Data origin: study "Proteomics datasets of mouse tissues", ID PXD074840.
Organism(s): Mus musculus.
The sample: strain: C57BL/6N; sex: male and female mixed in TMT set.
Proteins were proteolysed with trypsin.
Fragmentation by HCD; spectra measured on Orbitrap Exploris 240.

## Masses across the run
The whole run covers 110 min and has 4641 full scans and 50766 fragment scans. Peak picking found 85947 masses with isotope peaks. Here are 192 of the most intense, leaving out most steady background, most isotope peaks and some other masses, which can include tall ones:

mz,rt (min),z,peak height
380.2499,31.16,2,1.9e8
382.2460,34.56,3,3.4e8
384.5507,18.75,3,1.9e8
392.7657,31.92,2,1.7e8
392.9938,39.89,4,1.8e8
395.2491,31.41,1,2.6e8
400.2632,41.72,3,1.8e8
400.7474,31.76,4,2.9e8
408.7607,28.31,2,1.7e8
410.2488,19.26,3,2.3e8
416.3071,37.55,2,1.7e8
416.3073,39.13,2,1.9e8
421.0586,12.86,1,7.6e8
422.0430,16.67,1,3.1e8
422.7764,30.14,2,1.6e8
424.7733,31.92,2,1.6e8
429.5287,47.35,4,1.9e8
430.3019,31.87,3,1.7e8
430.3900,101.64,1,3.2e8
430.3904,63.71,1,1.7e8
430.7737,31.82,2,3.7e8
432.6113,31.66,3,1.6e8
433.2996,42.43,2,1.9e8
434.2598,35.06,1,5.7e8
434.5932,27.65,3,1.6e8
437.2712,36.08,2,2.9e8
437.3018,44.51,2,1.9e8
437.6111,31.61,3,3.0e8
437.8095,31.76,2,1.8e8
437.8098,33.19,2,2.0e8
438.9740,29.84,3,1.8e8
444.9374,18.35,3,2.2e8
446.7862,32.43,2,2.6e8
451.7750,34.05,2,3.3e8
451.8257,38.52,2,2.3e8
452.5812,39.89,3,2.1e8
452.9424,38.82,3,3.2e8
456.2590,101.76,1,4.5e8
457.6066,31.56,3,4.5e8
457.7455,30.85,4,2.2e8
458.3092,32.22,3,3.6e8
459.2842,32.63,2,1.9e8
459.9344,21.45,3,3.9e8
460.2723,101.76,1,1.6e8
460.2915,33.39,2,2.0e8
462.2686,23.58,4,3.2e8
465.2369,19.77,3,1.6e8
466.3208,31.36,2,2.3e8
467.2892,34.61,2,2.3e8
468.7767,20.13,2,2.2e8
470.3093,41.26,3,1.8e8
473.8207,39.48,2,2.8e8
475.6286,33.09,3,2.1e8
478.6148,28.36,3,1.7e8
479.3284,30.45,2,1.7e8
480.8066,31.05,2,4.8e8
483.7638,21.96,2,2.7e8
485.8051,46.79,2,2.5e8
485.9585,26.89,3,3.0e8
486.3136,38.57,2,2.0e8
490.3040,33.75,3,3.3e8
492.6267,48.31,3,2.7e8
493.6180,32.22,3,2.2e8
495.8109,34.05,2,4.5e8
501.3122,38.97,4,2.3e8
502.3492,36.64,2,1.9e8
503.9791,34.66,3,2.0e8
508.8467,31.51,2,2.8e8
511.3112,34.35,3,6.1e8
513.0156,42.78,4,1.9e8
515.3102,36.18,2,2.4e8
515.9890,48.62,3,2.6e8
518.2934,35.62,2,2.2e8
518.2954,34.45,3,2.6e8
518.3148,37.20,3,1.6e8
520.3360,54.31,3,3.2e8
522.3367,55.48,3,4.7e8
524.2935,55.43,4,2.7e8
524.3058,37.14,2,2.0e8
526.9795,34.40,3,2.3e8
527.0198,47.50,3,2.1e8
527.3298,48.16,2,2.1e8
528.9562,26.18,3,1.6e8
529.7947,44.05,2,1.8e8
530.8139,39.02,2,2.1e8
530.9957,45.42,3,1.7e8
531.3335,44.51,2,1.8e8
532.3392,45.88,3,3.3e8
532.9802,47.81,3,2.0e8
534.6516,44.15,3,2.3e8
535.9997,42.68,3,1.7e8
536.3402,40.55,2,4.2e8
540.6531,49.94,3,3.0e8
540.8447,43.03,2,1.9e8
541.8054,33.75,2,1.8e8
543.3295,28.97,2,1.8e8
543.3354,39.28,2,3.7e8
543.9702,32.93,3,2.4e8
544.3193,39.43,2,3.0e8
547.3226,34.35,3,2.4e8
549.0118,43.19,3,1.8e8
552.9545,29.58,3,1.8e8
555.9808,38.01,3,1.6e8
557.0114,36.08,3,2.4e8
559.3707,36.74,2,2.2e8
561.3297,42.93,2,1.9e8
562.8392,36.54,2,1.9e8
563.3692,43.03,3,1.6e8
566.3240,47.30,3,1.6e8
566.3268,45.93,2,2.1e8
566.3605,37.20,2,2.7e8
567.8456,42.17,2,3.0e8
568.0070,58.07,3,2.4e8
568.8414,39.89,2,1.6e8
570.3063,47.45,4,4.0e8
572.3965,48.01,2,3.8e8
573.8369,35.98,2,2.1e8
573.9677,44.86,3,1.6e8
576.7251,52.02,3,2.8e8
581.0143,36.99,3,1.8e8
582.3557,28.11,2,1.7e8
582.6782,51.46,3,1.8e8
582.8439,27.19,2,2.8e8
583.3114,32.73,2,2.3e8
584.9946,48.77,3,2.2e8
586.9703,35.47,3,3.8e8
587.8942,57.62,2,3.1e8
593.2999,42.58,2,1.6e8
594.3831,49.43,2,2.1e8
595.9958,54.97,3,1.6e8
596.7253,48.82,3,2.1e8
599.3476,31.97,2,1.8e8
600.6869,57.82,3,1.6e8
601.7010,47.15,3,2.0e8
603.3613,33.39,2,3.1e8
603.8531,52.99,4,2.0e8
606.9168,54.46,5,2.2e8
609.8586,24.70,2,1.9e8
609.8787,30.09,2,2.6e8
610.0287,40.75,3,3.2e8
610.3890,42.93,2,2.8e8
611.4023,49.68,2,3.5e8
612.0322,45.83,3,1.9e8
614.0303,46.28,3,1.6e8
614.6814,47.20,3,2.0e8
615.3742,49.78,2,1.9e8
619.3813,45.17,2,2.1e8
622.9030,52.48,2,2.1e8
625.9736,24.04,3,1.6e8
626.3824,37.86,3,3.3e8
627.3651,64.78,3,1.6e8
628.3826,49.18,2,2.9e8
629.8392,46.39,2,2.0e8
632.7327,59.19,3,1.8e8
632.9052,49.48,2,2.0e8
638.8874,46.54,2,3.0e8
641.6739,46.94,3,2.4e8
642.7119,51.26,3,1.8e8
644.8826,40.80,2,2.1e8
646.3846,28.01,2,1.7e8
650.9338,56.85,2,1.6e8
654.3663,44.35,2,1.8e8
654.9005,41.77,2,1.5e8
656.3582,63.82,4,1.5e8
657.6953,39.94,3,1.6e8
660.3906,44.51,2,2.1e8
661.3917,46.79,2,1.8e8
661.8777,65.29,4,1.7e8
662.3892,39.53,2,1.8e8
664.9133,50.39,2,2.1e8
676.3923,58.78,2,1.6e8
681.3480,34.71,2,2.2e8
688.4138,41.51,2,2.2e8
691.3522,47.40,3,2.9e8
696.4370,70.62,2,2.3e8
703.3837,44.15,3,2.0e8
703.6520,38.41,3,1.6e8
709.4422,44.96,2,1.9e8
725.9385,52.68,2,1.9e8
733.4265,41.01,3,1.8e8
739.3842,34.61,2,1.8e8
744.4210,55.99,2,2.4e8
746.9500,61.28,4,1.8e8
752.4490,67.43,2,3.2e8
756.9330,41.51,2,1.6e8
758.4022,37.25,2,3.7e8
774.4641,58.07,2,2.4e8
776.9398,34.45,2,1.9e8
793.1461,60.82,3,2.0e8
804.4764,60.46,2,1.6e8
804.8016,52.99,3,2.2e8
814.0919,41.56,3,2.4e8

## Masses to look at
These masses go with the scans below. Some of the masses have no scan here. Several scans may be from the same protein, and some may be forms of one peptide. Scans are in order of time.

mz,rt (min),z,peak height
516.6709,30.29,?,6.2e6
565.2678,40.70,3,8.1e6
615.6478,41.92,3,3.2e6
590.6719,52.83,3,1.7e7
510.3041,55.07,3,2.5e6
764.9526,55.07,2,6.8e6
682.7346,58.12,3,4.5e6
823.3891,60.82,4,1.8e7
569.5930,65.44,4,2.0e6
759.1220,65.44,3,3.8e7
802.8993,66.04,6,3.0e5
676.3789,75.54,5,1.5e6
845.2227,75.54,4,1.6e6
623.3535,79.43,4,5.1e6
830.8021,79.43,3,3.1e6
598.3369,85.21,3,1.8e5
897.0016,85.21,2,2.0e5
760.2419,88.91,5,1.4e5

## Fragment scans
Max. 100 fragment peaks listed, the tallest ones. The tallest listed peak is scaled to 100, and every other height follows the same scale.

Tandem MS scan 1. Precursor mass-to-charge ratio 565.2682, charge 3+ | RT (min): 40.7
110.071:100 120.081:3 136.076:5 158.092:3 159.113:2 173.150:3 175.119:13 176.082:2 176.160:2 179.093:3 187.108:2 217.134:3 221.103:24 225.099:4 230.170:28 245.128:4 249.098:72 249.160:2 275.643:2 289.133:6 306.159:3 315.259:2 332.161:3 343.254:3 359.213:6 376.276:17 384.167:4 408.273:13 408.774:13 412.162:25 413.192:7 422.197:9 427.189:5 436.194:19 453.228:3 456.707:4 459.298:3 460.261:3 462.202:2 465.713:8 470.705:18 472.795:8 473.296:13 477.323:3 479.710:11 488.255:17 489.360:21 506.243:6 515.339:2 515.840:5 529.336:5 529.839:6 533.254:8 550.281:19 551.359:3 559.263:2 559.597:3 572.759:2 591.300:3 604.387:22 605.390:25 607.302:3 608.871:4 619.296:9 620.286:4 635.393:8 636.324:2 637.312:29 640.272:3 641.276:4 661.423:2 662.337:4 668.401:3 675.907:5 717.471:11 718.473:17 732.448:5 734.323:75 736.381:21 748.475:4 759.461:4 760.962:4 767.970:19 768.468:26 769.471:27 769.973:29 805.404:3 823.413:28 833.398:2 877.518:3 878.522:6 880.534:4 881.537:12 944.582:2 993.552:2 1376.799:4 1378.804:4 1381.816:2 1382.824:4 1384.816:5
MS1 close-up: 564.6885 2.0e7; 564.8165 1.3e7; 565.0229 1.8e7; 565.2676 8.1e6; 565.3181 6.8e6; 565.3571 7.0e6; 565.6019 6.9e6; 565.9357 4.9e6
Proposed peptide: (+229.16)-EEMDHSVSPFMR
Confidence: 0.99
Source protein: Sulfotransferase 1 family member D1 (Sult1d1, Q3UZZ6)
Matched peaks: 110.071 Imm-H, 120.081 Imm-F, 158.092 y1-NH3, 159.113 internal-SV-CO, 175.119 y1, 187.108 internal-SV, 217.134 internal-PF-CO, 225.099 internal-HS, 230.170 whole tag, 245.128 internal-PF, 275.643 y4++, 289.133 y2-NH3, 306.159 y2, 332.161 internal-SPF, 359.213 b1, 427.189 b5-H2O++, 436.194 b5++, 453.228 y3, 460.261 a2, 470.705 b6-H2O++, 479.710 b6++, 488.255 b2, 533.254 y4-NH3, 550.281 y4, 559.263 parent-H2O+++, 559.597 parent-NH3+++, 572.759 b8++, 591.300 a3, 619.296 b3, 620.286 y5-NH3, 637.312 y5, 734.323 b4, 736.381 y6, 805.404 y7-H2O, 823.413 y7
Apparently also in the isolation window: (+229.16)-LK(+229.16)DELASTK(+229.16), charge 3, m/z 564.69; its peaks: 376.276 y1, 477.323 y2, 635.393 y4, 748.475 y5, 877.518 y6, 944.582 b4

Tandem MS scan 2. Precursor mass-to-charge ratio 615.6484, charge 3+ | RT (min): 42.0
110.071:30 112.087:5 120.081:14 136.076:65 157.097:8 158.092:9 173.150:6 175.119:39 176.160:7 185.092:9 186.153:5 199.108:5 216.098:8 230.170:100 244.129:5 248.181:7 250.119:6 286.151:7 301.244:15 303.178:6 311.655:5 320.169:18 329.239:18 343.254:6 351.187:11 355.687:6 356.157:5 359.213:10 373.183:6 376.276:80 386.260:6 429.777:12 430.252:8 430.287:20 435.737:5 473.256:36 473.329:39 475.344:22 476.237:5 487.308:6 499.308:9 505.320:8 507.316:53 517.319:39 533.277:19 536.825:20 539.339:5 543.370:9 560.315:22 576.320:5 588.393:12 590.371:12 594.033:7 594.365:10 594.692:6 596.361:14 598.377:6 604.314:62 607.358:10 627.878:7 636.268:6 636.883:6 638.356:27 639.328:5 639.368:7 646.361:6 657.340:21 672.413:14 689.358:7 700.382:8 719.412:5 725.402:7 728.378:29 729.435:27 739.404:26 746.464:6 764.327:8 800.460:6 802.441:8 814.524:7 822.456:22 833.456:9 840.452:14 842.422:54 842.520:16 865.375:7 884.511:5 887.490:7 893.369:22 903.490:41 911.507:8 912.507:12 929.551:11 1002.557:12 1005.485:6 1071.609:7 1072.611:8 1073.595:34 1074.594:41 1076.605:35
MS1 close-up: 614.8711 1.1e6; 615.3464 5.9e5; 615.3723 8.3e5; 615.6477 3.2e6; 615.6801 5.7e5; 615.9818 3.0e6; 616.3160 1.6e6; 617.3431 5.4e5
Proposed peptide: (+229.16)-ENPSANYTTMMK(+229.16)
Confidence: 0.99
Source protein: Sulfotransferase 1 family member D1 (Sult1d1, Q3UZZ6)
Matched peaks: 136.076 Imm-Y, 230.170 whole tag, 359.213 b1, 376.276 y1, 473.256 b2, 507.316 y2, 638.356 y3, 639.328 b4-H2O, 657.340 b4, 700.382 a5, 728.378 b5, 739.404 y4, 840.452 y5, 842.422 b6, 1005.485 b7
Apparently also in the isolation window: (+229.16)-VTIEGLSQR, charge 2, m/z 616.36; its peaks: 175.119 y1, 303.178 y2, 430.287 b2, 543.370 b3, 560.315 y5, 672.413 b4, 689.358 y6, 729.435 b5, 802.441 y7, 842.520 b6, 903.490 y8, 929.551 b7

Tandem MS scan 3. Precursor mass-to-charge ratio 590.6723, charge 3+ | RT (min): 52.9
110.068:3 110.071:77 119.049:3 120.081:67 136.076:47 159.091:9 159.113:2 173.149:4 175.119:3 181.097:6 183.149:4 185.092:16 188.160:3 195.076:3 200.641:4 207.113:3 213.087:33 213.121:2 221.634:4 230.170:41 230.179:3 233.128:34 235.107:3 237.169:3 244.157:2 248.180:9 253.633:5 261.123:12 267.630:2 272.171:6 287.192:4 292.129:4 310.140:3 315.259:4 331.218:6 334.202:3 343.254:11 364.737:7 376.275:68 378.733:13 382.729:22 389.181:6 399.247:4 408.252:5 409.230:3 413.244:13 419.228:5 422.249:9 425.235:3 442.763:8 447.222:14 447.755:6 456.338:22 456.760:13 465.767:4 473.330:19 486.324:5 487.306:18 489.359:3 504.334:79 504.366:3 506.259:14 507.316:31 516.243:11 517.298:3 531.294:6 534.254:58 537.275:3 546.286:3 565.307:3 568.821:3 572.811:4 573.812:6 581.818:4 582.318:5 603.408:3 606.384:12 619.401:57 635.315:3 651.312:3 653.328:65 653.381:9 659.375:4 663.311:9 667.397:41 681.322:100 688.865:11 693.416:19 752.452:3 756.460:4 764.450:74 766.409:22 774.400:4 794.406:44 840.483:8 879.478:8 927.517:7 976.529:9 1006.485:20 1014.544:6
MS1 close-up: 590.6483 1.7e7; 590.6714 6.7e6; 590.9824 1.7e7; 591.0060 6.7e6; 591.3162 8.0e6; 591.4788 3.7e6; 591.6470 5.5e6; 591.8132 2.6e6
Proposed peptide: (+229.16)-ILYHSSFSVMK(+229.16)
Confidence: 0.99
Source protein: Sulfotransferase 1 family member D1 (Sult1d1, Q3UZZ6)
Matched peaks: 110.071 Imm-H, 120.081 Imm-F, 136.076 Imm-Y, 230.170 whole tag, 315.259 a1, 343.254 b1, 376.275 y1, 378.733 b4++, 413.244 b5-H2O++, 422.249 b5++, 456.338 b2, 456.760 b6-H2O++, 465.767 b6++, 507.316 y2, 573.812 b8-H2O++, 606.384 y3, 619.401 b3, 688.865 b10-H2O++, 693.416 y4, 756.460 b4, 840.483 y5, 927.517 y6, 1014.544 y7

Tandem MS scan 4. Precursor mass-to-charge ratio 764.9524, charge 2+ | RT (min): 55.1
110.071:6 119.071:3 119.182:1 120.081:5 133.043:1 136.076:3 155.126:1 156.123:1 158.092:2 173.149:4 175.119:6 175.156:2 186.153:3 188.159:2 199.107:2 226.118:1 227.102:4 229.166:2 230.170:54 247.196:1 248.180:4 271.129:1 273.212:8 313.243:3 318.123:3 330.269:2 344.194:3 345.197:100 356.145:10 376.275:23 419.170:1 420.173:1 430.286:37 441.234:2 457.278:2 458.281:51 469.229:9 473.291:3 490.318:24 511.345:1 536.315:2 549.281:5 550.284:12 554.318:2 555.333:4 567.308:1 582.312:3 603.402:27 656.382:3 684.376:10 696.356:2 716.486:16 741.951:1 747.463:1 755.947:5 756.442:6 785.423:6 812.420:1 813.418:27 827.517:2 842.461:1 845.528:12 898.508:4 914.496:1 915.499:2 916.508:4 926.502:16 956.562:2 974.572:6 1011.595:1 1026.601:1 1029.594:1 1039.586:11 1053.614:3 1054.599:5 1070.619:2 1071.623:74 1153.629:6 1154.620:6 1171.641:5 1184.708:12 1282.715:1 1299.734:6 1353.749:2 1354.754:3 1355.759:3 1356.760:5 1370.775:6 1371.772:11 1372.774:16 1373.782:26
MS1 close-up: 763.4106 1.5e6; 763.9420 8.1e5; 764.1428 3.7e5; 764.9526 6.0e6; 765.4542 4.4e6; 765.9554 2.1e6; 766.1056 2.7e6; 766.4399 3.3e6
Proposed peptide: (+229.16)-DIPEEILNK(+229.16)
Confidence: 0.99
Source protein: Sulfotransferase 1 family member D1 (Sult1d1, Q3UZZ6)
Matched peaks: 199.107 internal-PE-CO, 227.102 internal-PE, 230.170 whole tag, 345.197 b1, 356.145 internal-PEE, 376.275 y1, 430.286 a2, 458.281 b2, 469.229 internal-IPEE, 473.291 y2-NH3, 490.318 y2, 536.315 y7++, 555.333 b3, 582.312 internal-PEEIL, 603.402 y3, 656.382 a4, 684.376 b4, 696.356 internal-PEEILN, 716.486 y4, 755.947 parent-H2O++, 756.442 parent-NH3++, 785.423 a5, 813.418 b5, 827.517 y5-H2O, 845.528 y5, 898.508 a6, 926.502 b6, 956.562 y6-H2O, 974.572 y6, 1011.595 a7, 1039.586 b7, 1053.614 y7-H2O, 1054.599 y7-NH3, 1071.623 y7, 1153.629 b8, 1184.708 y8

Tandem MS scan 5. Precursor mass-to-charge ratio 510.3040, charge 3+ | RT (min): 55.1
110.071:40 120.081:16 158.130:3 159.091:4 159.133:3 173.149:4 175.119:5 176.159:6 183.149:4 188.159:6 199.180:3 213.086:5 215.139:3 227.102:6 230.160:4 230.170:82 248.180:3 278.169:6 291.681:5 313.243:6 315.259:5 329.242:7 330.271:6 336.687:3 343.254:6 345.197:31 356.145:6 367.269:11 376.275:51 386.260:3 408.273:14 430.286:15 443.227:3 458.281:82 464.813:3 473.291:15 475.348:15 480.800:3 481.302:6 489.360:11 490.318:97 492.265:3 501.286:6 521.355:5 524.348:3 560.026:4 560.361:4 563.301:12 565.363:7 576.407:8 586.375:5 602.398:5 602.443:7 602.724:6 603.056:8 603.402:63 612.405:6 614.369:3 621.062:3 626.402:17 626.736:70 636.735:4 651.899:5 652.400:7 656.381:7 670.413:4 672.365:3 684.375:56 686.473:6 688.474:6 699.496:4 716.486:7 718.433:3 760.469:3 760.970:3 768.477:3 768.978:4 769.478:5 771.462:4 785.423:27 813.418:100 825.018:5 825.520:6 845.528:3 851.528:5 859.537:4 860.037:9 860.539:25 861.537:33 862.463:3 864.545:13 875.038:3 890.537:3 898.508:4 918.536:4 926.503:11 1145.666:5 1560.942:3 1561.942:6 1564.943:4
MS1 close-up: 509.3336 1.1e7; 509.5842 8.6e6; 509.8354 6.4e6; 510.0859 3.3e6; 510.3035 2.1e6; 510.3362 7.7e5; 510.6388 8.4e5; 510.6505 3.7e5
Same neutral mass as scan 4, at another charge and at about the same time. Shared peaks include scan 4's b4, b5, b6, y1, y2, y3, y4 and y5.
Proposed peptide: (+229.16)-DIPEEILNK(+229.16)
Confidence: 0.99
Source protein: Sulfotransferase 1 family member D1 (Sult1d1, Q3UZZ6)
Matched peaks: 227.102 internal-PE, 230.170 whole tag, 345.197 b1, 356.145 internal-PEE, 376.275 y1, 430.286 a2, 458.281 b2, 473.291 y2-NH3, 490.318 y2, 586.375 y3-NH3, 603.402 y3, 656.381 a4, 684.375 b4, 716.486 y4, 785.423 a5, 813.418 b5, 845.528 y5, 898.508 a6, 926.503 b6

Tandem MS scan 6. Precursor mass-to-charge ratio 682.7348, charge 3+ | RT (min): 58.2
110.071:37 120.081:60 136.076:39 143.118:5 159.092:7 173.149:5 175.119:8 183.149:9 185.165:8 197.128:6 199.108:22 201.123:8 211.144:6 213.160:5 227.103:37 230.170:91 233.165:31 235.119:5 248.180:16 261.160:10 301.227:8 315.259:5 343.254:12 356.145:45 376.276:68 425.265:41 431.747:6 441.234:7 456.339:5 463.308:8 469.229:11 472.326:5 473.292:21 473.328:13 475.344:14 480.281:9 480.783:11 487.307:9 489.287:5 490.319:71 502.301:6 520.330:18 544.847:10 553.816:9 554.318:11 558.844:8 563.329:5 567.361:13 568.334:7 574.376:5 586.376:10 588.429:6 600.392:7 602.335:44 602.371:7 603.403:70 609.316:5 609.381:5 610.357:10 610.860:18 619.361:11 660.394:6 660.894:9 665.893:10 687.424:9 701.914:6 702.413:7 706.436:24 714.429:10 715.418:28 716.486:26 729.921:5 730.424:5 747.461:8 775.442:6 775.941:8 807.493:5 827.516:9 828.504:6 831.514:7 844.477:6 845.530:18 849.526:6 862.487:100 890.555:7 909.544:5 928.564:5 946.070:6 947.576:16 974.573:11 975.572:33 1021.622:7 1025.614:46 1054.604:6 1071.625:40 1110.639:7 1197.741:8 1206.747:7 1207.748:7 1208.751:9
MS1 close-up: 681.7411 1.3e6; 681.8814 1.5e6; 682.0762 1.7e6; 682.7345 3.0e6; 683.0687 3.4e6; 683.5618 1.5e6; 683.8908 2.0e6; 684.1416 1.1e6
Against scan 4, this peptide measures about 517.29 Da heavier. Recurring here: scan 4's y1, y2, y3, y4, y5, y6 and y7. Moved by the same mass: that scan's b1 to 862.487 (b5 here), b2 to 975.572 (b6 here).
Proposed peptide: FLEK(+229.16)DIPEEILNK(+229.16)
Confidence: 0.99
Source protein: Sulfotransferase 1 family member D1 (Sult1d1, Q3UZZ6)
Matched peaks: 120.081 Imm-F, 230.170 whole tag, 233.165 a2, 261.160 b2, 356.145 internal-PEE, 376.276 y1, 431.747 b5++, 469.229 internal-IPEE, 473.292 y2-NH3, 490.319 y2, 586.376 y3-NH3, 600.392 internal-LEK(+229.16), 602.335 internal-EK(+229.16)D, 603.403 y3, 715.418 internal-LEK(+229.16)D, 716.486 y4, 747.461 b4, 827.516 y5-H2O, 828.504 y5-NH3, 844.477 b5-H2O, 845.530 y5, 862.487 b5, 947.576 a6, 974.573 y6, 975.572 b6, 1054.604 b7-H2O, 1071.625 y7

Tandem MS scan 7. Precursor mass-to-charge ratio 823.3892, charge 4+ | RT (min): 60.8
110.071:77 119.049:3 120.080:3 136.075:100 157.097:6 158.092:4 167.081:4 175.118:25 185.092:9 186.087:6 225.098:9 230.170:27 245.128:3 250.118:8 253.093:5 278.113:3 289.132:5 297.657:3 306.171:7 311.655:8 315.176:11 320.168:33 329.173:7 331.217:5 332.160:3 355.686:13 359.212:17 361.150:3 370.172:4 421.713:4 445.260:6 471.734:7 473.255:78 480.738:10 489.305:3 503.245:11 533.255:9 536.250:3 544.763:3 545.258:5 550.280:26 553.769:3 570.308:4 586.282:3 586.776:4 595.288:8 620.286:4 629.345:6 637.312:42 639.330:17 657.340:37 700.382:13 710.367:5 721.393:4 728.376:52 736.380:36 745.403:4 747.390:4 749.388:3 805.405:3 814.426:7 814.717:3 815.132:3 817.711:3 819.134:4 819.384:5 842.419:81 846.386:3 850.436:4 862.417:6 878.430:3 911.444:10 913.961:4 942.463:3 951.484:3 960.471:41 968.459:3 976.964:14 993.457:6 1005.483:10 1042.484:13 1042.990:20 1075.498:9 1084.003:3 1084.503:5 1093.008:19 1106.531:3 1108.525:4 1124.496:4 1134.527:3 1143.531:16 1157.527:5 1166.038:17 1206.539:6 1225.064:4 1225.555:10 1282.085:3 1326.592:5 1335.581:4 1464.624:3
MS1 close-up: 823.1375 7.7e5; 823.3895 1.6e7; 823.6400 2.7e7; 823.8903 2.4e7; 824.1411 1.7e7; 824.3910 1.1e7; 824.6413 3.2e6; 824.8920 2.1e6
Relative to scan 2, this peptide measures about 1445.60 Da heavier. Recurring here: scan 2's b1, b2, b4, b5, b6 and b7.
Proposed peptide: (+229.16)-ENPSANYTTMMK(+229.16)EEMDHSVSPFMR
Confidence: 0.99
Source protein: Sulfotransferase 1 family member D1 (Sult1d1, Q3UZZ6)
Matched peaks: 110.071 Imm-H, 120.080 Imm-F, 136.075 Imm-Y, 157.097 internal-PS-CO, 158.092 y1-NH3, 167.081 internal-PS-H2O, 175.118 y1, 185.092 internal-PS, 186.087 internal-AN, 225.098 internal-HS, 230.170 whole tag, 245.128 internal-PF, 250.118 internal-NY-CO, 253.093 internal-DH, 278.113 internal-NY, 289.132 y2-NH3, 331.217 a1, 332.160 internal-SPF, 359.212 b1, 370.172 internal-NPSA, 445.260 a2, 471.734 y8-H2O++, 473.255 b2, 480.738 y8++, 489.305 internal-MK(+229.16), 533.255 y4-NH3, 550.280 y4, 570.308 b3, 620.286 y5-NH3, 629.345 a4, 637.312 y5, 639.330 b4-H2O, 657.340 b4, 700.382 a5, 710.367 b5-H2O, 721.393 internal-TMMK(+229.16), 728.376 b5, 736.380 y6, 747.390 internal-MK(+229.16)EE, 749.388 internal-MMK(+229.16)E, 805.405 y7-H2O, 814.426 a6, 819.134 parent-NH3++++, 819.384 parent-NH3++++ iso1, 842.419 b6, 911.444 y13++, 913.961 b12++, 942.463 y8-H2O, 960.471 y8, 968.459 y14-NH3++, 976.964 y14++, 1005.483 b7, 1042.484 y15++, 1042.990 y15++ iso1, 1075.498 y9, 1084.003 y16-H2O++, 1084.503 y16-NH3++, 1093.008 y16++, 1106.531 b8, 1108.525 b15++, 1134.527 y17-H2O++, 1143.531 y17++, 1157.527 b16-NH3++, 1166.038 b16++, 1206.539 y10, 1225.064 y18++, 1225.555 b17-H2O++, 1282.085 y19++, 1335.581 y11, 1464.624 y12

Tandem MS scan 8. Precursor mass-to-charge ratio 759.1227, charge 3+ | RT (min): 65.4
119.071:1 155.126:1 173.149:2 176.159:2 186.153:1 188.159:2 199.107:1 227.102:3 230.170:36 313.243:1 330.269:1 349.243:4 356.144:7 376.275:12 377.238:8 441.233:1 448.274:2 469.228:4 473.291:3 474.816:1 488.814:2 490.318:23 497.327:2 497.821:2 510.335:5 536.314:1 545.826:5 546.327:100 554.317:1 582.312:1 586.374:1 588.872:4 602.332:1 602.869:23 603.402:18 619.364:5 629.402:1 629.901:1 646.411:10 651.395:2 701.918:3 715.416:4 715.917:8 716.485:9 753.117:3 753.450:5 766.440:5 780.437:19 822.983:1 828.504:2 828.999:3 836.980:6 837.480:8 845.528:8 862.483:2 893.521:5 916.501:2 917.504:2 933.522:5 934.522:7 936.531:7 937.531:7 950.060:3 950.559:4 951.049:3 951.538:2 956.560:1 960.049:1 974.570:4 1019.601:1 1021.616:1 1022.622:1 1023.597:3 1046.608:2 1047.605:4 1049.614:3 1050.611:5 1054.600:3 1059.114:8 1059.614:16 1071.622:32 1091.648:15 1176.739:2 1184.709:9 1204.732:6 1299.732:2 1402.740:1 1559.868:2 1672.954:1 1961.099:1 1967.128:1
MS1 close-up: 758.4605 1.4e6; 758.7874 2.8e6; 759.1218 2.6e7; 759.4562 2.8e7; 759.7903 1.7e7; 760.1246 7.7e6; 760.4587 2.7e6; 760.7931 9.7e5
Relative to scan 6, the neutral mass is about 229.16 Da heavier. The peaks in common include that scan's y1, y3, y4, y5, y6 and y7. Shifted by that mass, divided by the ion's charge: that scan's b2 to 490.318, b5 to 1091.648, b5++ to 546.327, b6 to 1204.732.
Proposed peptide: (+229.16)-FLEK(+229.16)DIPEEILNK(+229.16)
Confidence: 0.99
Source protein: Sulfotransferase 1 family member D1 (Sult1d1, Q3UZZ6)
Matched peaks: 199.107 internal-PE-CO, 227.102 internal-PE, 230.170 whole tag, 349.243 a1, 356.144 internal-PEE, 376.275 y1, 377.238 b1, 469.228 internal-IPEE, 473.291 y2-NH3, 488.814 b4++, 490.318 b2, 536.314 y7++, 546.327 b5++, 582.312 internal-PEEIL, 586.374 y3-NH3, 602.332 internal-EK(+229.16)D, 602.869 b6++, 603.402 y3, 619.364 b3, 651.395 b7++, 715.416 internal-LEK(+229.16)D, 715.917 b8++, 716.485 y4, 753.117 parent-H2O+++, 753.450 parent-NH3+++, 780.437 b9++, 828.504 y5-NH3, 828.999 y10++, 836.980 b10++, 837.480 b10++ iso1, 845.528 y5, 893.521 b11++, 950.060 y12++, 950.559 y12++ iso1, 956.560 y6-H2O, 974.570 y6, 1054.600 y7-NH3, 1071.622 y7, 1091.648 b5, 1176.739 a6, 1184.709 y8, 1204.732 b6, 1299.732 y9, 1559.868 b9, 1672.954 b10

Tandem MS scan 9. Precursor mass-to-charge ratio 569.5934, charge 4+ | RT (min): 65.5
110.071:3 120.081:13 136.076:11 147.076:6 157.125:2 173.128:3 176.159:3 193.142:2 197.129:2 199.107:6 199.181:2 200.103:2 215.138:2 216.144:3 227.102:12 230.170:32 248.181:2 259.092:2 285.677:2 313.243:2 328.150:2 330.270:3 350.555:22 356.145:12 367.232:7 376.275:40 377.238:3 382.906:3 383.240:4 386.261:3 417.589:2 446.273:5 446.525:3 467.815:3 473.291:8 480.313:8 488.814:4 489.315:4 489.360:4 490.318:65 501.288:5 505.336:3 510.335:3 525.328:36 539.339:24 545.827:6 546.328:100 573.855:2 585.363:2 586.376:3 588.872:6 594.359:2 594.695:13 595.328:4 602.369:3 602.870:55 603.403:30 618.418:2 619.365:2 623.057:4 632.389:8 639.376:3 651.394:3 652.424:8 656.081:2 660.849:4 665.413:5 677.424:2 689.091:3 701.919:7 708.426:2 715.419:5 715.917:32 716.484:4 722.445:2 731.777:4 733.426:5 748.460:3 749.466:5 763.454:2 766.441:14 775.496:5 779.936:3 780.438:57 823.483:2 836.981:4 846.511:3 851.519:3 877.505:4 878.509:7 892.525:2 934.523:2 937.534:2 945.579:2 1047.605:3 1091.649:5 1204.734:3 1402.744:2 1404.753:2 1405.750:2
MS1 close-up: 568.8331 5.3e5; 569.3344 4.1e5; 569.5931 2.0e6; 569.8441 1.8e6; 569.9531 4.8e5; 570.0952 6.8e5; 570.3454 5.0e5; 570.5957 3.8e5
Same neutral mass as scan 8, in a different charge state and at about the same time. Recurring here: that scan's b6++, b7++, b8++, b9++, b10++, y1, y3 and y4.
Proposed peptide: (+229.16)-FLEK(+229.16)DIPEEILNK(+229.16)
Confidence: 0.99
Source protein: Sulfotransferase 1 family member D1 (Sult1d1, Q3UZZ6)
Matched peaks: 120.081 Imm-F, 199.107 internal-PE-CO, 227.102 internal-PE, 230.170 whole tag, 259.092 internal-EE, 356.145 internal-PEE, 376.275 y1, 377.238 b1, 473.291 y2-NH3, 488.814 b4++, 489.315 b4++ iso1, 490.318 b2, 546.328 b5++, 586.376 y3-NH3, 594.359 b6-NH3++, 602.870 b6++, 603.403 y3, 619.365 b3, 651.394 b7++, 715.419 internal-LEK(+229.16)D, 715.917 b8++, 716.484 y4, 780.438 b9++, 836.981 b10++, 1091.649 b5, 1204.734 b6

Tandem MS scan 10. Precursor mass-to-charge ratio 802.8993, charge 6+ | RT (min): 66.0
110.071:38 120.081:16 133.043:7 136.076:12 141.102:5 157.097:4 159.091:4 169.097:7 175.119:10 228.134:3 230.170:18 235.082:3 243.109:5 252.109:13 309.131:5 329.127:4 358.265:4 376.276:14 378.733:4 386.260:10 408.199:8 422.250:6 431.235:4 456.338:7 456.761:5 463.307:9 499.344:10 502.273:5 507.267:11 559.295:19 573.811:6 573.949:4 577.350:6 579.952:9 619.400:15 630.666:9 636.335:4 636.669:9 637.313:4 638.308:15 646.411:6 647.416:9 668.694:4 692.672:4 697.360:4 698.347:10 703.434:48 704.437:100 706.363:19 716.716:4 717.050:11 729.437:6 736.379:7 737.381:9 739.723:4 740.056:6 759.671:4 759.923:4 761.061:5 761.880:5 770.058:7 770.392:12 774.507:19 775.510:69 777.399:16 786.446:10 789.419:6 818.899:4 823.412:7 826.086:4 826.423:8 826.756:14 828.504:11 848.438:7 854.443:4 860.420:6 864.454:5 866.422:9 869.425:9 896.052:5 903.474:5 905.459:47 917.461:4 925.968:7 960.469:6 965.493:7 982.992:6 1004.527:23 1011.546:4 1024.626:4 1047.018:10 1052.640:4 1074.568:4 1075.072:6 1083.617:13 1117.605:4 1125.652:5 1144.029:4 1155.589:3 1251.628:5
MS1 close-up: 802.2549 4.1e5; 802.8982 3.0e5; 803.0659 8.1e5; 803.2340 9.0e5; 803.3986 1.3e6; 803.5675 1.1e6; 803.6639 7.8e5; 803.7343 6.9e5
Against scan 7, the neutral mass is about 1521.82 Da heavier. Recurring here: scan 7's y1, y5, y6 and y8.
Proposed peptide: (+229.16)-ILYHSSFSVMK(+229.16)ENPSANYTTMMK(+229.16)EEMDHSVSPFMR
Confidence: 0.90
Source protein: Sulfotransferase 1 family member D1 (Sult1d1, Q3UZZ6)
Matched peaks: 110.071 Imm-H, 120.081 Imm-F, 136.076 Imm-Y, 175.119 y1, 230.170 whole tag, 378.733 b4++, 422.250 b5++, 456.338 b2, 456.761 b6-H2O++, 573.811 b8-H2O++, 619.400 b3, 637.313 y5, 736.379 y6, 823.412 y7, 960.469 y8

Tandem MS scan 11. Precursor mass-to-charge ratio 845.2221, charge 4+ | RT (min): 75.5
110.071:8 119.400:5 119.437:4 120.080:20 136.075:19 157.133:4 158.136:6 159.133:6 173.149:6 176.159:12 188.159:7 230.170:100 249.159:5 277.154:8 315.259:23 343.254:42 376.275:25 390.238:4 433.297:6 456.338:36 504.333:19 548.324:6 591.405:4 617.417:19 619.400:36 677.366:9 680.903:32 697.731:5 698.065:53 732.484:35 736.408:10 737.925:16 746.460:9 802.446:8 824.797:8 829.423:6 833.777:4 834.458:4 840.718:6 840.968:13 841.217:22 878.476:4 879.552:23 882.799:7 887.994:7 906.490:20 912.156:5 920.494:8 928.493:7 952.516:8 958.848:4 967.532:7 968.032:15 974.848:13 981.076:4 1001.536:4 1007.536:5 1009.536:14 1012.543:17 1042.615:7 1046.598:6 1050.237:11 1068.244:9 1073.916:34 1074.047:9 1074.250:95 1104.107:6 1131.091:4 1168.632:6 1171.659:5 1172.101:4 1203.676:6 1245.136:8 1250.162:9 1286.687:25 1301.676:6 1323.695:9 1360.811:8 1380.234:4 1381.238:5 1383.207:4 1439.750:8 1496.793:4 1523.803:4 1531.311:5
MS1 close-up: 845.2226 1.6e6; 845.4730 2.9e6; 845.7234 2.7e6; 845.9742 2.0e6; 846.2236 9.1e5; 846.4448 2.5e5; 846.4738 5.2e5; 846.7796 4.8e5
Proposed peptide: (+229.16)-ILYLFYEDMK(+229.16)ENPK(+229.16)C(+57.02)EIQK(+229.16)
Confidence: 0.99
Source protein: Sulfotransferase 1 family member D1 (Sult1d1, Q3UZZ6)
Matched peaks: 120.080 Imm-F, 136.075 Imm-Y, 230.170 whole tag, 249.159 internal-LY-CO, 277.154 internal-LY, 315.259 a1, 343.254 b1, 376.275 y1, 390.238 internal-LYL, 456.338 b2, 504.333 y2, 591.405 a3, 617.417 y3, 619.400 b3, 680.903 y7++, 698.065 y11+++, 732.484 b4, 736.408 y12+++, 737.925 y8++, 746.460 y4, 802.446 y9++, 824.797 b14+++, 833.777 y14+++, 840.718 parent-H2O++++, 840.968 parent-NH3++++, 841.217 parent-NH3++++ iso1, 879.552 b5, 882.799 y15+++, 887.994 b10++, 906.490 y5, 920.494 y16+++, 952.516 b11++, 958.848 b17+++, 974.848 y17+++, 981.076 y10++, 1001.536 b18+++, 1009.536 b12++, 1012.543 y18+++, 1042.615 b6, 1046.598 y11++, 1104.107 y12++, 1168.632 y13++, 1171.659 b7, 1250.162 y14++, 1286.687 b8, 1323.695 y15++, 1360.811 y7, 1380.234 y16++, 1381.238 b16++

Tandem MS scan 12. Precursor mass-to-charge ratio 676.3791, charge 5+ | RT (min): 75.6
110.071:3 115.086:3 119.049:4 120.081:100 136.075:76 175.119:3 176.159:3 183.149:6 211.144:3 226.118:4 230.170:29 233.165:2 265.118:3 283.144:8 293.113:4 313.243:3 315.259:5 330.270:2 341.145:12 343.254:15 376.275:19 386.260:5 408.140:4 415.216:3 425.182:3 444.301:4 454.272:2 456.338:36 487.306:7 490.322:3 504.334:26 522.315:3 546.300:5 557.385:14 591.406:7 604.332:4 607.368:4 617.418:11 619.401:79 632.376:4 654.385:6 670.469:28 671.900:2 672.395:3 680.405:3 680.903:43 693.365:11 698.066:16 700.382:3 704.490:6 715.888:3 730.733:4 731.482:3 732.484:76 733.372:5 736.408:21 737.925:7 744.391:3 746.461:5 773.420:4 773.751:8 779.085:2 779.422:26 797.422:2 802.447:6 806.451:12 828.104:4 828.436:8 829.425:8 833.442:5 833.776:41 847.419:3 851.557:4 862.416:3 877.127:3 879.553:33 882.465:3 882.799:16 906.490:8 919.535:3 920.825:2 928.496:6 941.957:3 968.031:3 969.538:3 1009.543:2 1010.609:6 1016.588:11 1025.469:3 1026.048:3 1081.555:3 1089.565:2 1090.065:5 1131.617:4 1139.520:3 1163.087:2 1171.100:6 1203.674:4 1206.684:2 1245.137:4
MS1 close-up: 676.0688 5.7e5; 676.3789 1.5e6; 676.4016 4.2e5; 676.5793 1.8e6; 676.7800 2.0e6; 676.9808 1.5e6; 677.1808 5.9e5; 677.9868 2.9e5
Same neutral mass as scan 11, at another charge and at about the same time. Shared peaks include that scan's y5, y7++, y8++, y9++, y11+++, y12+++, y14+++ and y15+++.
Proposed peptide: (+229.16)-ILYLFYEDMK(+229.16)ENPK(+229.16)C(+57.02)EIQK(+229.16)
Confidence: 0.99
Source protein: Sulfotransferase 1 family member D1 (Sult1d1, Q3UZZ6)
Matched peaks: 120.081 Imm-F, 136.075 Imm-Y, 230.170 whole tag, 265.118 internal-YE-CO, 293.113 internal-YE, 315.259 a1, 341.145 internal-ENP, 343.254 b1, 376.275 y1, 408.140 internal-YED, 454.272 y7+++, 456.338 b2, 487.306 y2-NH3, 504.334 y2, 591.406 a3, 604.332 internal-DMK(+229.16), 617.418 y3, 619.401 b3, 632.376 y6++, 654.385 y10+++, 671.900 y7-H2O++, 672.395 y7-NH3++, 680.903 y7++, 698.066 y11+++, 704.490 a4, 732.484 b4, 733.372 internal-EDMK(+229.16), 736.408 y12+++, 737.925 y8++, 744.391 internal-PK(+229.16)C(+57.02)E, 746.461 y4, 779.422 y13+++, 802.447 y9++, 833.776 y14+++, 851.557 a5, 879.553 b5, 882.799 y15+++, 906.490 y5, 1009.543 b12++

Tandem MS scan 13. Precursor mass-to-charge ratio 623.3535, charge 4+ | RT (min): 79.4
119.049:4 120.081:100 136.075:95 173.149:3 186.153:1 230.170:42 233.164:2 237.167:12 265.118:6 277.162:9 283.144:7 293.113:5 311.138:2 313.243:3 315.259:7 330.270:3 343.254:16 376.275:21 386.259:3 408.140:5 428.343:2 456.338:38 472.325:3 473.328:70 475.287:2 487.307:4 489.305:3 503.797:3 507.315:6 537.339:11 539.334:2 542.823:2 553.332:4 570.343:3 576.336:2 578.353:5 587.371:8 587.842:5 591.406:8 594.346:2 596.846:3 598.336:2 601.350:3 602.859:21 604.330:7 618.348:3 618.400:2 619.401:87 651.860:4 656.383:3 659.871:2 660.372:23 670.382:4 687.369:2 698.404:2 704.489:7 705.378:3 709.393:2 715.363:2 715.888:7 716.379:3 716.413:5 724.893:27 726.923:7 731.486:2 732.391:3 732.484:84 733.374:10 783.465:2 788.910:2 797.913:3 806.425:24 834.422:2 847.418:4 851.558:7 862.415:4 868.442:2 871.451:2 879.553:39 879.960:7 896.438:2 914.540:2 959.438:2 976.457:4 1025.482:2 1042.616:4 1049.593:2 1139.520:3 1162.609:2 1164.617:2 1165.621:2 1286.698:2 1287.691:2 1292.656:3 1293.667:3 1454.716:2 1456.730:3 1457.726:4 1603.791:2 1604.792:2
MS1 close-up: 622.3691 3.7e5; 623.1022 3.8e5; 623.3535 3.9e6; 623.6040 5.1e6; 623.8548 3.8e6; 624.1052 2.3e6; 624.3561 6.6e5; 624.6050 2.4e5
Against scan 12, the neutral mass is about 887.47 Da lighter. The peaks in common include scan 12's b1, b2, b3, b4, b5 and y1. Shifted by that mass, divided by the ion's charge: that scan's y7++ to 237.167 (y2++ here).
Proposed peptide: (+229.16)-ILYLFYEDMK(+229.16)ENPK(+229.16)
Confidence: 0.99
Source protein: Sulfotransferase 1 family member D1 (Sult1d1, Q3UZZ6)
Matched peaks: 120.081 Imm-F, 136.075 Imm-Y, 230.170 whole tag, 237.167 y2++, 265.118 internal-YE-CO, 283.144 internal-FY-CO, 293.113 internal-YE, 311.138 internal-FY, 315.259 a1, 343.254 b1, 376.275 y1, 408.140 internal-YED, 428.343 a2, 456.338 b2, 473.328 y2, 487.307 internal-K(+229.16)E, 489.305 internal-MK(+229.16), 537.339 y5++, 570.343 y3-NH3, 587.371 y3, 591.406 a3, 594.346 y6-NH3++, 601.350 internal-K(+229.16)EN, 602.859 y6++, 604.330 internal-DMK(+229.16), 618.348 internal-MK(+229.16)E, 619.401 b3, 651.860 y7-NH3++, 660.372 y7++, 698.404 y4-H2O, 704.489 a4, 715.888 y8-H2O++, 716.379 y8-NH3++, 716.413 y4, 724.893 y8++, 732.391 internal-MK(+229.16)EN, 732.484 b4, 733.374 internal-EDMK(+229.16), 797.913 y9-NH3++, 806.425 y9++, 851.558 a5, 871.451 y10-NH3++, 879.553 b5, 879.960 y10++, 1042.616 b6

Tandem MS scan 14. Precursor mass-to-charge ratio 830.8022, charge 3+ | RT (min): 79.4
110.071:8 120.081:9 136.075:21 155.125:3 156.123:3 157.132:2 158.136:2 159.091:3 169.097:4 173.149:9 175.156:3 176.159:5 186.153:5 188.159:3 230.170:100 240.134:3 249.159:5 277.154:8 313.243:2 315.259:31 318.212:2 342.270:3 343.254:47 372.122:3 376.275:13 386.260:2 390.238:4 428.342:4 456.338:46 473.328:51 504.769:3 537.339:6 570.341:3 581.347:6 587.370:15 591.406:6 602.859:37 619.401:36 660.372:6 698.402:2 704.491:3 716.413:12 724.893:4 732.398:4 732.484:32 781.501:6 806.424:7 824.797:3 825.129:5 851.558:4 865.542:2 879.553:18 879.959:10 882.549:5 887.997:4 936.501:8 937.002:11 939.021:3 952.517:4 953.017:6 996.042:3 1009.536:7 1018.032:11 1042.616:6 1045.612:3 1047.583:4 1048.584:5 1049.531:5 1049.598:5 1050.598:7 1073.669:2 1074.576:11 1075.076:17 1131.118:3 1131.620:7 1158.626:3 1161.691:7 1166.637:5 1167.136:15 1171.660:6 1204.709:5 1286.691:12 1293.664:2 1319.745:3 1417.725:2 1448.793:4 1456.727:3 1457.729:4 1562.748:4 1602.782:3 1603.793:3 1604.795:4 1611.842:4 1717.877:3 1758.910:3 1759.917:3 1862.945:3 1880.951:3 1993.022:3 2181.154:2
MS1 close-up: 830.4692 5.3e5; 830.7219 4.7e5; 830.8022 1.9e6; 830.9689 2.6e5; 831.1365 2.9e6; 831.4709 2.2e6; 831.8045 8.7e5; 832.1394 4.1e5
Same neutral mass as scan 13, in a different charge state and at about the same time. Recurring here: that scan's y3, y4, y5++, y6++, y7++, y8++, y9++ and y10++.
Proposed peptide: (+229.16)-ILYLFYEDMK(+229.16)ENPK(+229.16)
Confidence: 0.99
Source protein: Sulfotransferase 1 family member D1 (Sult1d1, Q3UZZ6)
Matched peaks: 120.081 Imm-F, 136.075 Imm-Y, 230.170 whole tag, 249.159 internal-LY-CO, 277.154 internal-LY, 315.259 a1, 343.254 b1, 376.275 y1, 390.238 internal-LYL, 428.342 a2, 456.338 b2, 473.328 y2, 537.339 y5++, 570.341 y3-NH3, 587.370 y3, 591.406 a3, 602.859 y6++, 619.401 b3, 660.372 y7++, 698.402 y4-H2O, 704.491 a4, 716.413 y4, 724.893 y8++, 732.484 b4, 806.424 y9++, 824.797 parent-H2O+++, 825.129 parent-NH3+++, 851.558 a5, 879.553 b5, 879.959 y10++, 887.997 b10++, 936.501 y11++, 937.002 y11++ iso1, 952.517 b11++, 953.017 b11++ iso1, 1009.536 b12++, 1018.032 y12++, 1042.616 b6, 1073.669 y5, 1074.576 y13++, 1075.076 y13++ iso1, 1171.660 b7, 1204.709 y6, 1286.691 b8, 1319.745 y7, 1417.725 b9, 1611.842 y9, 1758.910 y10, 1759.917 y10 iso1
Apparently also in the isolation window: (+229.16)-LLPLDTYVESPAAVMDLVPSDK(+229.16)EK(+229.16), charge 4, m/z 830.22; its peaks: 781.501 b5, 882.549 b6, 1045.612 b7, 1161.691 y6

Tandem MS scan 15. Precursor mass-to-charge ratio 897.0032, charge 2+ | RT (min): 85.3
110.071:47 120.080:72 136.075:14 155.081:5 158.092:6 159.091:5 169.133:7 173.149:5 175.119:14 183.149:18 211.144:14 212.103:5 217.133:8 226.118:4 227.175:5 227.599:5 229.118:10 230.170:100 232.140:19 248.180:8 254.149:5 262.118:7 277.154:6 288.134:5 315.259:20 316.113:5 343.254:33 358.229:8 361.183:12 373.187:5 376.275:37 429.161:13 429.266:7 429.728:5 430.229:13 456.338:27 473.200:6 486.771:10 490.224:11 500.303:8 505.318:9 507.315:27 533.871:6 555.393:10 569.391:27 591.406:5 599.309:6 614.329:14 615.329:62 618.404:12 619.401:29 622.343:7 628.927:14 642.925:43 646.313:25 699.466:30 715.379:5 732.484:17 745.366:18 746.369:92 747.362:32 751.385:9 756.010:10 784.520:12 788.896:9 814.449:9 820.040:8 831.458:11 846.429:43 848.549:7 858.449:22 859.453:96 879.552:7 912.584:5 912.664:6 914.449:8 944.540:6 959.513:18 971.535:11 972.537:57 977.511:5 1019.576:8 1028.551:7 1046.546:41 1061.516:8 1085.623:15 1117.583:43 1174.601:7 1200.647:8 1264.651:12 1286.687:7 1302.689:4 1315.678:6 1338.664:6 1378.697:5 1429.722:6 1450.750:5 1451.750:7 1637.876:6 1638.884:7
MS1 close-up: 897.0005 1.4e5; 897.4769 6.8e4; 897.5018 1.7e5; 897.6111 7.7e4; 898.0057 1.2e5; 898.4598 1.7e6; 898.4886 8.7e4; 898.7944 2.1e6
Compared with scan 14, this peptide measures about 697.39 Da lighter. Recurring here: that scan's b1, b2, b3, b4, b5, b8 and y1. Shifted by that mass: that scan's y6 to 507.315 (y2 here), y7 to 622.343 (y3 here), y9 to 914.449 (y5 here), y10 to 1061.516 (y6 here).
Proposed peptide: (+229.16)-ILYLFYEDMK(+229.16)
Confidence: 0.99
Source protein: Sulfotransferase 1 family member D1 (Sult1d1, Q3UZZ6) (or a close relative)
Matched peaks: 120.080 Imm-F, 136.075 Imm-Y, 230.170 whole tag, 315.259 a1, 343.254 b1, 376.275 y1, 456.338 b2, 507.315 y2, 591.406 a3, 619.401 b3, 622.343 y3, 732.484 b4, 751.385 y4, 879.552 b5, 914.449 y5, 1061.516 y6, 1174.601 y7, 1286.687 b8, 1450.750 y9, 1451.750 y9 iso1

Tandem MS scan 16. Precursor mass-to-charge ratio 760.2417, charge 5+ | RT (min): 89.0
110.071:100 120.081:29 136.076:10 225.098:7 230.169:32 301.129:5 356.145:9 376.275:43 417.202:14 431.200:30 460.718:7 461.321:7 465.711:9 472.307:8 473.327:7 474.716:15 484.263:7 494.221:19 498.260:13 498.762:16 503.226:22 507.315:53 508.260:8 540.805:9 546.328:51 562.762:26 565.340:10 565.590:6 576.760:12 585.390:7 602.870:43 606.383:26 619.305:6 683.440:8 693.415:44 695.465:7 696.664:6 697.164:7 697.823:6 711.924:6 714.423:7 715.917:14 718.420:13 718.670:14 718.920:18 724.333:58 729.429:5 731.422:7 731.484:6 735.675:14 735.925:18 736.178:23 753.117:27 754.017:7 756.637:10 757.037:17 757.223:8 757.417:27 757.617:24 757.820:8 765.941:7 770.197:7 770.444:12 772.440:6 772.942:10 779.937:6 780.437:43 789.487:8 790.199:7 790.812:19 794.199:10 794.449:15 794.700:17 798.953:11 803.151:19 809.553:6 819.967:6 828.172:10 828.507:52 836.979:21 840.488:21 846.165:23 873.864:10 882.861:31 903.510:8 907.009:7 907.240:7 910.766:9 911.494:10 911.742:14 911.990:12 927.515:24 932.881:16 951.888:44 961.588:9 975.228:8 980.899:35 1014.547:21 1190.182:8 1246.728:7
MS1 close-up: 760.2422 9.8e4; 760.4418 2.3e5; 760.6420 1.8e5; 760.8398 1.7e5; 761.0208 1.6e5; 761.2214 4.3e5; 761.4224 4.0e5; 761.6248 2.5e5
Against scan 8, the neutral mass is about 1521.83 Da heavier. Recurring here: that scan's b5++, b6++, b8++, b9++, b10++ and y1.
Proposed peptide: (+229.16)-FLEK(+229.16)DIPEEILNK(+229.16)ILYHSSFSVMK(+229.16)
Confidence: 0.99
Source protein: Sulfotransferase 1 family member D1 (Sult1d1, Q3UZZ6)
Matched peaks: 110.071 Imm-H, 120.081 Imm-F, 136.076 Imm-Y, 225.098 internal-HS, 230.169 whole tag, 301.129 internal-YH, 356.145 internal-PEE, 376.275 y1, 472.307 b2-H2O, 507.315 y2, 546.328 b5++, 585.390 internal-LNK(+229.16), 602.870 b6++, 606.383 y3, 693.415 y4, 715.917 b8++, 753.117 b13+++, 756.637 parent-H2O^5, 780.437 b9++, 790.812 b14+++, 828.507 b15+++, 836.979 b10++, 840.488 y5, 882.861 b16+++, 927.515 y6, 1014.547 y7

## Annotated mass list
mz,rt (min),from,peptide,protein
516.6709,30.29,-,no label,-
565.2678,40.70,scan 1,(+229.16)-EEMDHSVSPFMR,Sult1d1
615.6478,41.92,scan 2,(+229.16)-ENPSANYTTMMK(+229.16),Sult1d1
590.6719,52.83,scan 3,(+229.16)-ILYHSSFSVMK(+229.16),Sult1d1
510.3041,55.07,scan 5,(+229.16)-DIPEEILNK(+229.16),Sult1d1
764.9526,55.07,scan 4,(+229.16)-DIPEEILNK(+229.16),Sult1d1
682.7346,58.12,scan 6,FLEK(+229.16)DIPEEILNK(+229.16),Sult1d1
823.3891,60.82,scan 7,(+229.16)-ENPSANYTTMMK(+229.16)EEMDHSVSPFMR,Sult1d1
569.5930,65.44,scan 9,(+229.16)-FLEK(+229.16)DIPEEILNK(+229.16),Sult1d1
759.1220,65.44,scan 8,(+229.16)-FLEK(+229.16)DIPEEILNK(+229.16),Sult1d1
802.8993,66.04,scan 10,(+229.16)-ILYHSSFSVMK(+229.16)ENPSANYTTMMK(+229.16)EEMDHSVSPFMR,Sult1d1
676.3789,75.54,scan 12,(+229.16)-ILYLFYEDMK(+229.16)ENPK(+229.16)C(+57.02)EIQK(+229.16),Sult1d1
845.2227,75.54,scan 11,(+229.16)-ILYLFYEDMK(+229.16)ENPK(+229.16)C(+57.02)EIQK(+229.16),Sult1d1
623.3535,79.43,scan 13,(+229.16)-ILYLFYEDMK(+229.16)ENPK(+229.16),Sult1d1
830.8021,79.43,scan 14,(+229.16)-ILYLFYEDMK(+229.16)ENPK(+229.16),Sult1d1
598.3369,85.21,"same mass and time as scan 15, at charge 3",(+229.16)-ILYLFYEDMK(+229.16),Sult1d1 (or a close relative)
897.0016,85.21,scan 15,(+229.16)-ILYLFYEDMK(+229.16),Sult1d1 (or a close relative)
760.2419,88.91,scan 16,(+229.16)-FLEK(+229.16)DIPEEILNK(+229.16)ILYHSSFSVMK(+229.16),Sult1d1

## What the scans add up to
- Scans 1, 2, 3, 4, 5, 6, 7, 8, 9, 10, 11, 12, 13, 14, 15 and 16: 11 peptides of Sulfotransferase 1 family member D1 (Sult1d1, Q3UZZ6). These scans cover residues 188-206 and 210-257 of its 295 residues. 1 of the peptides could also come from a close relative.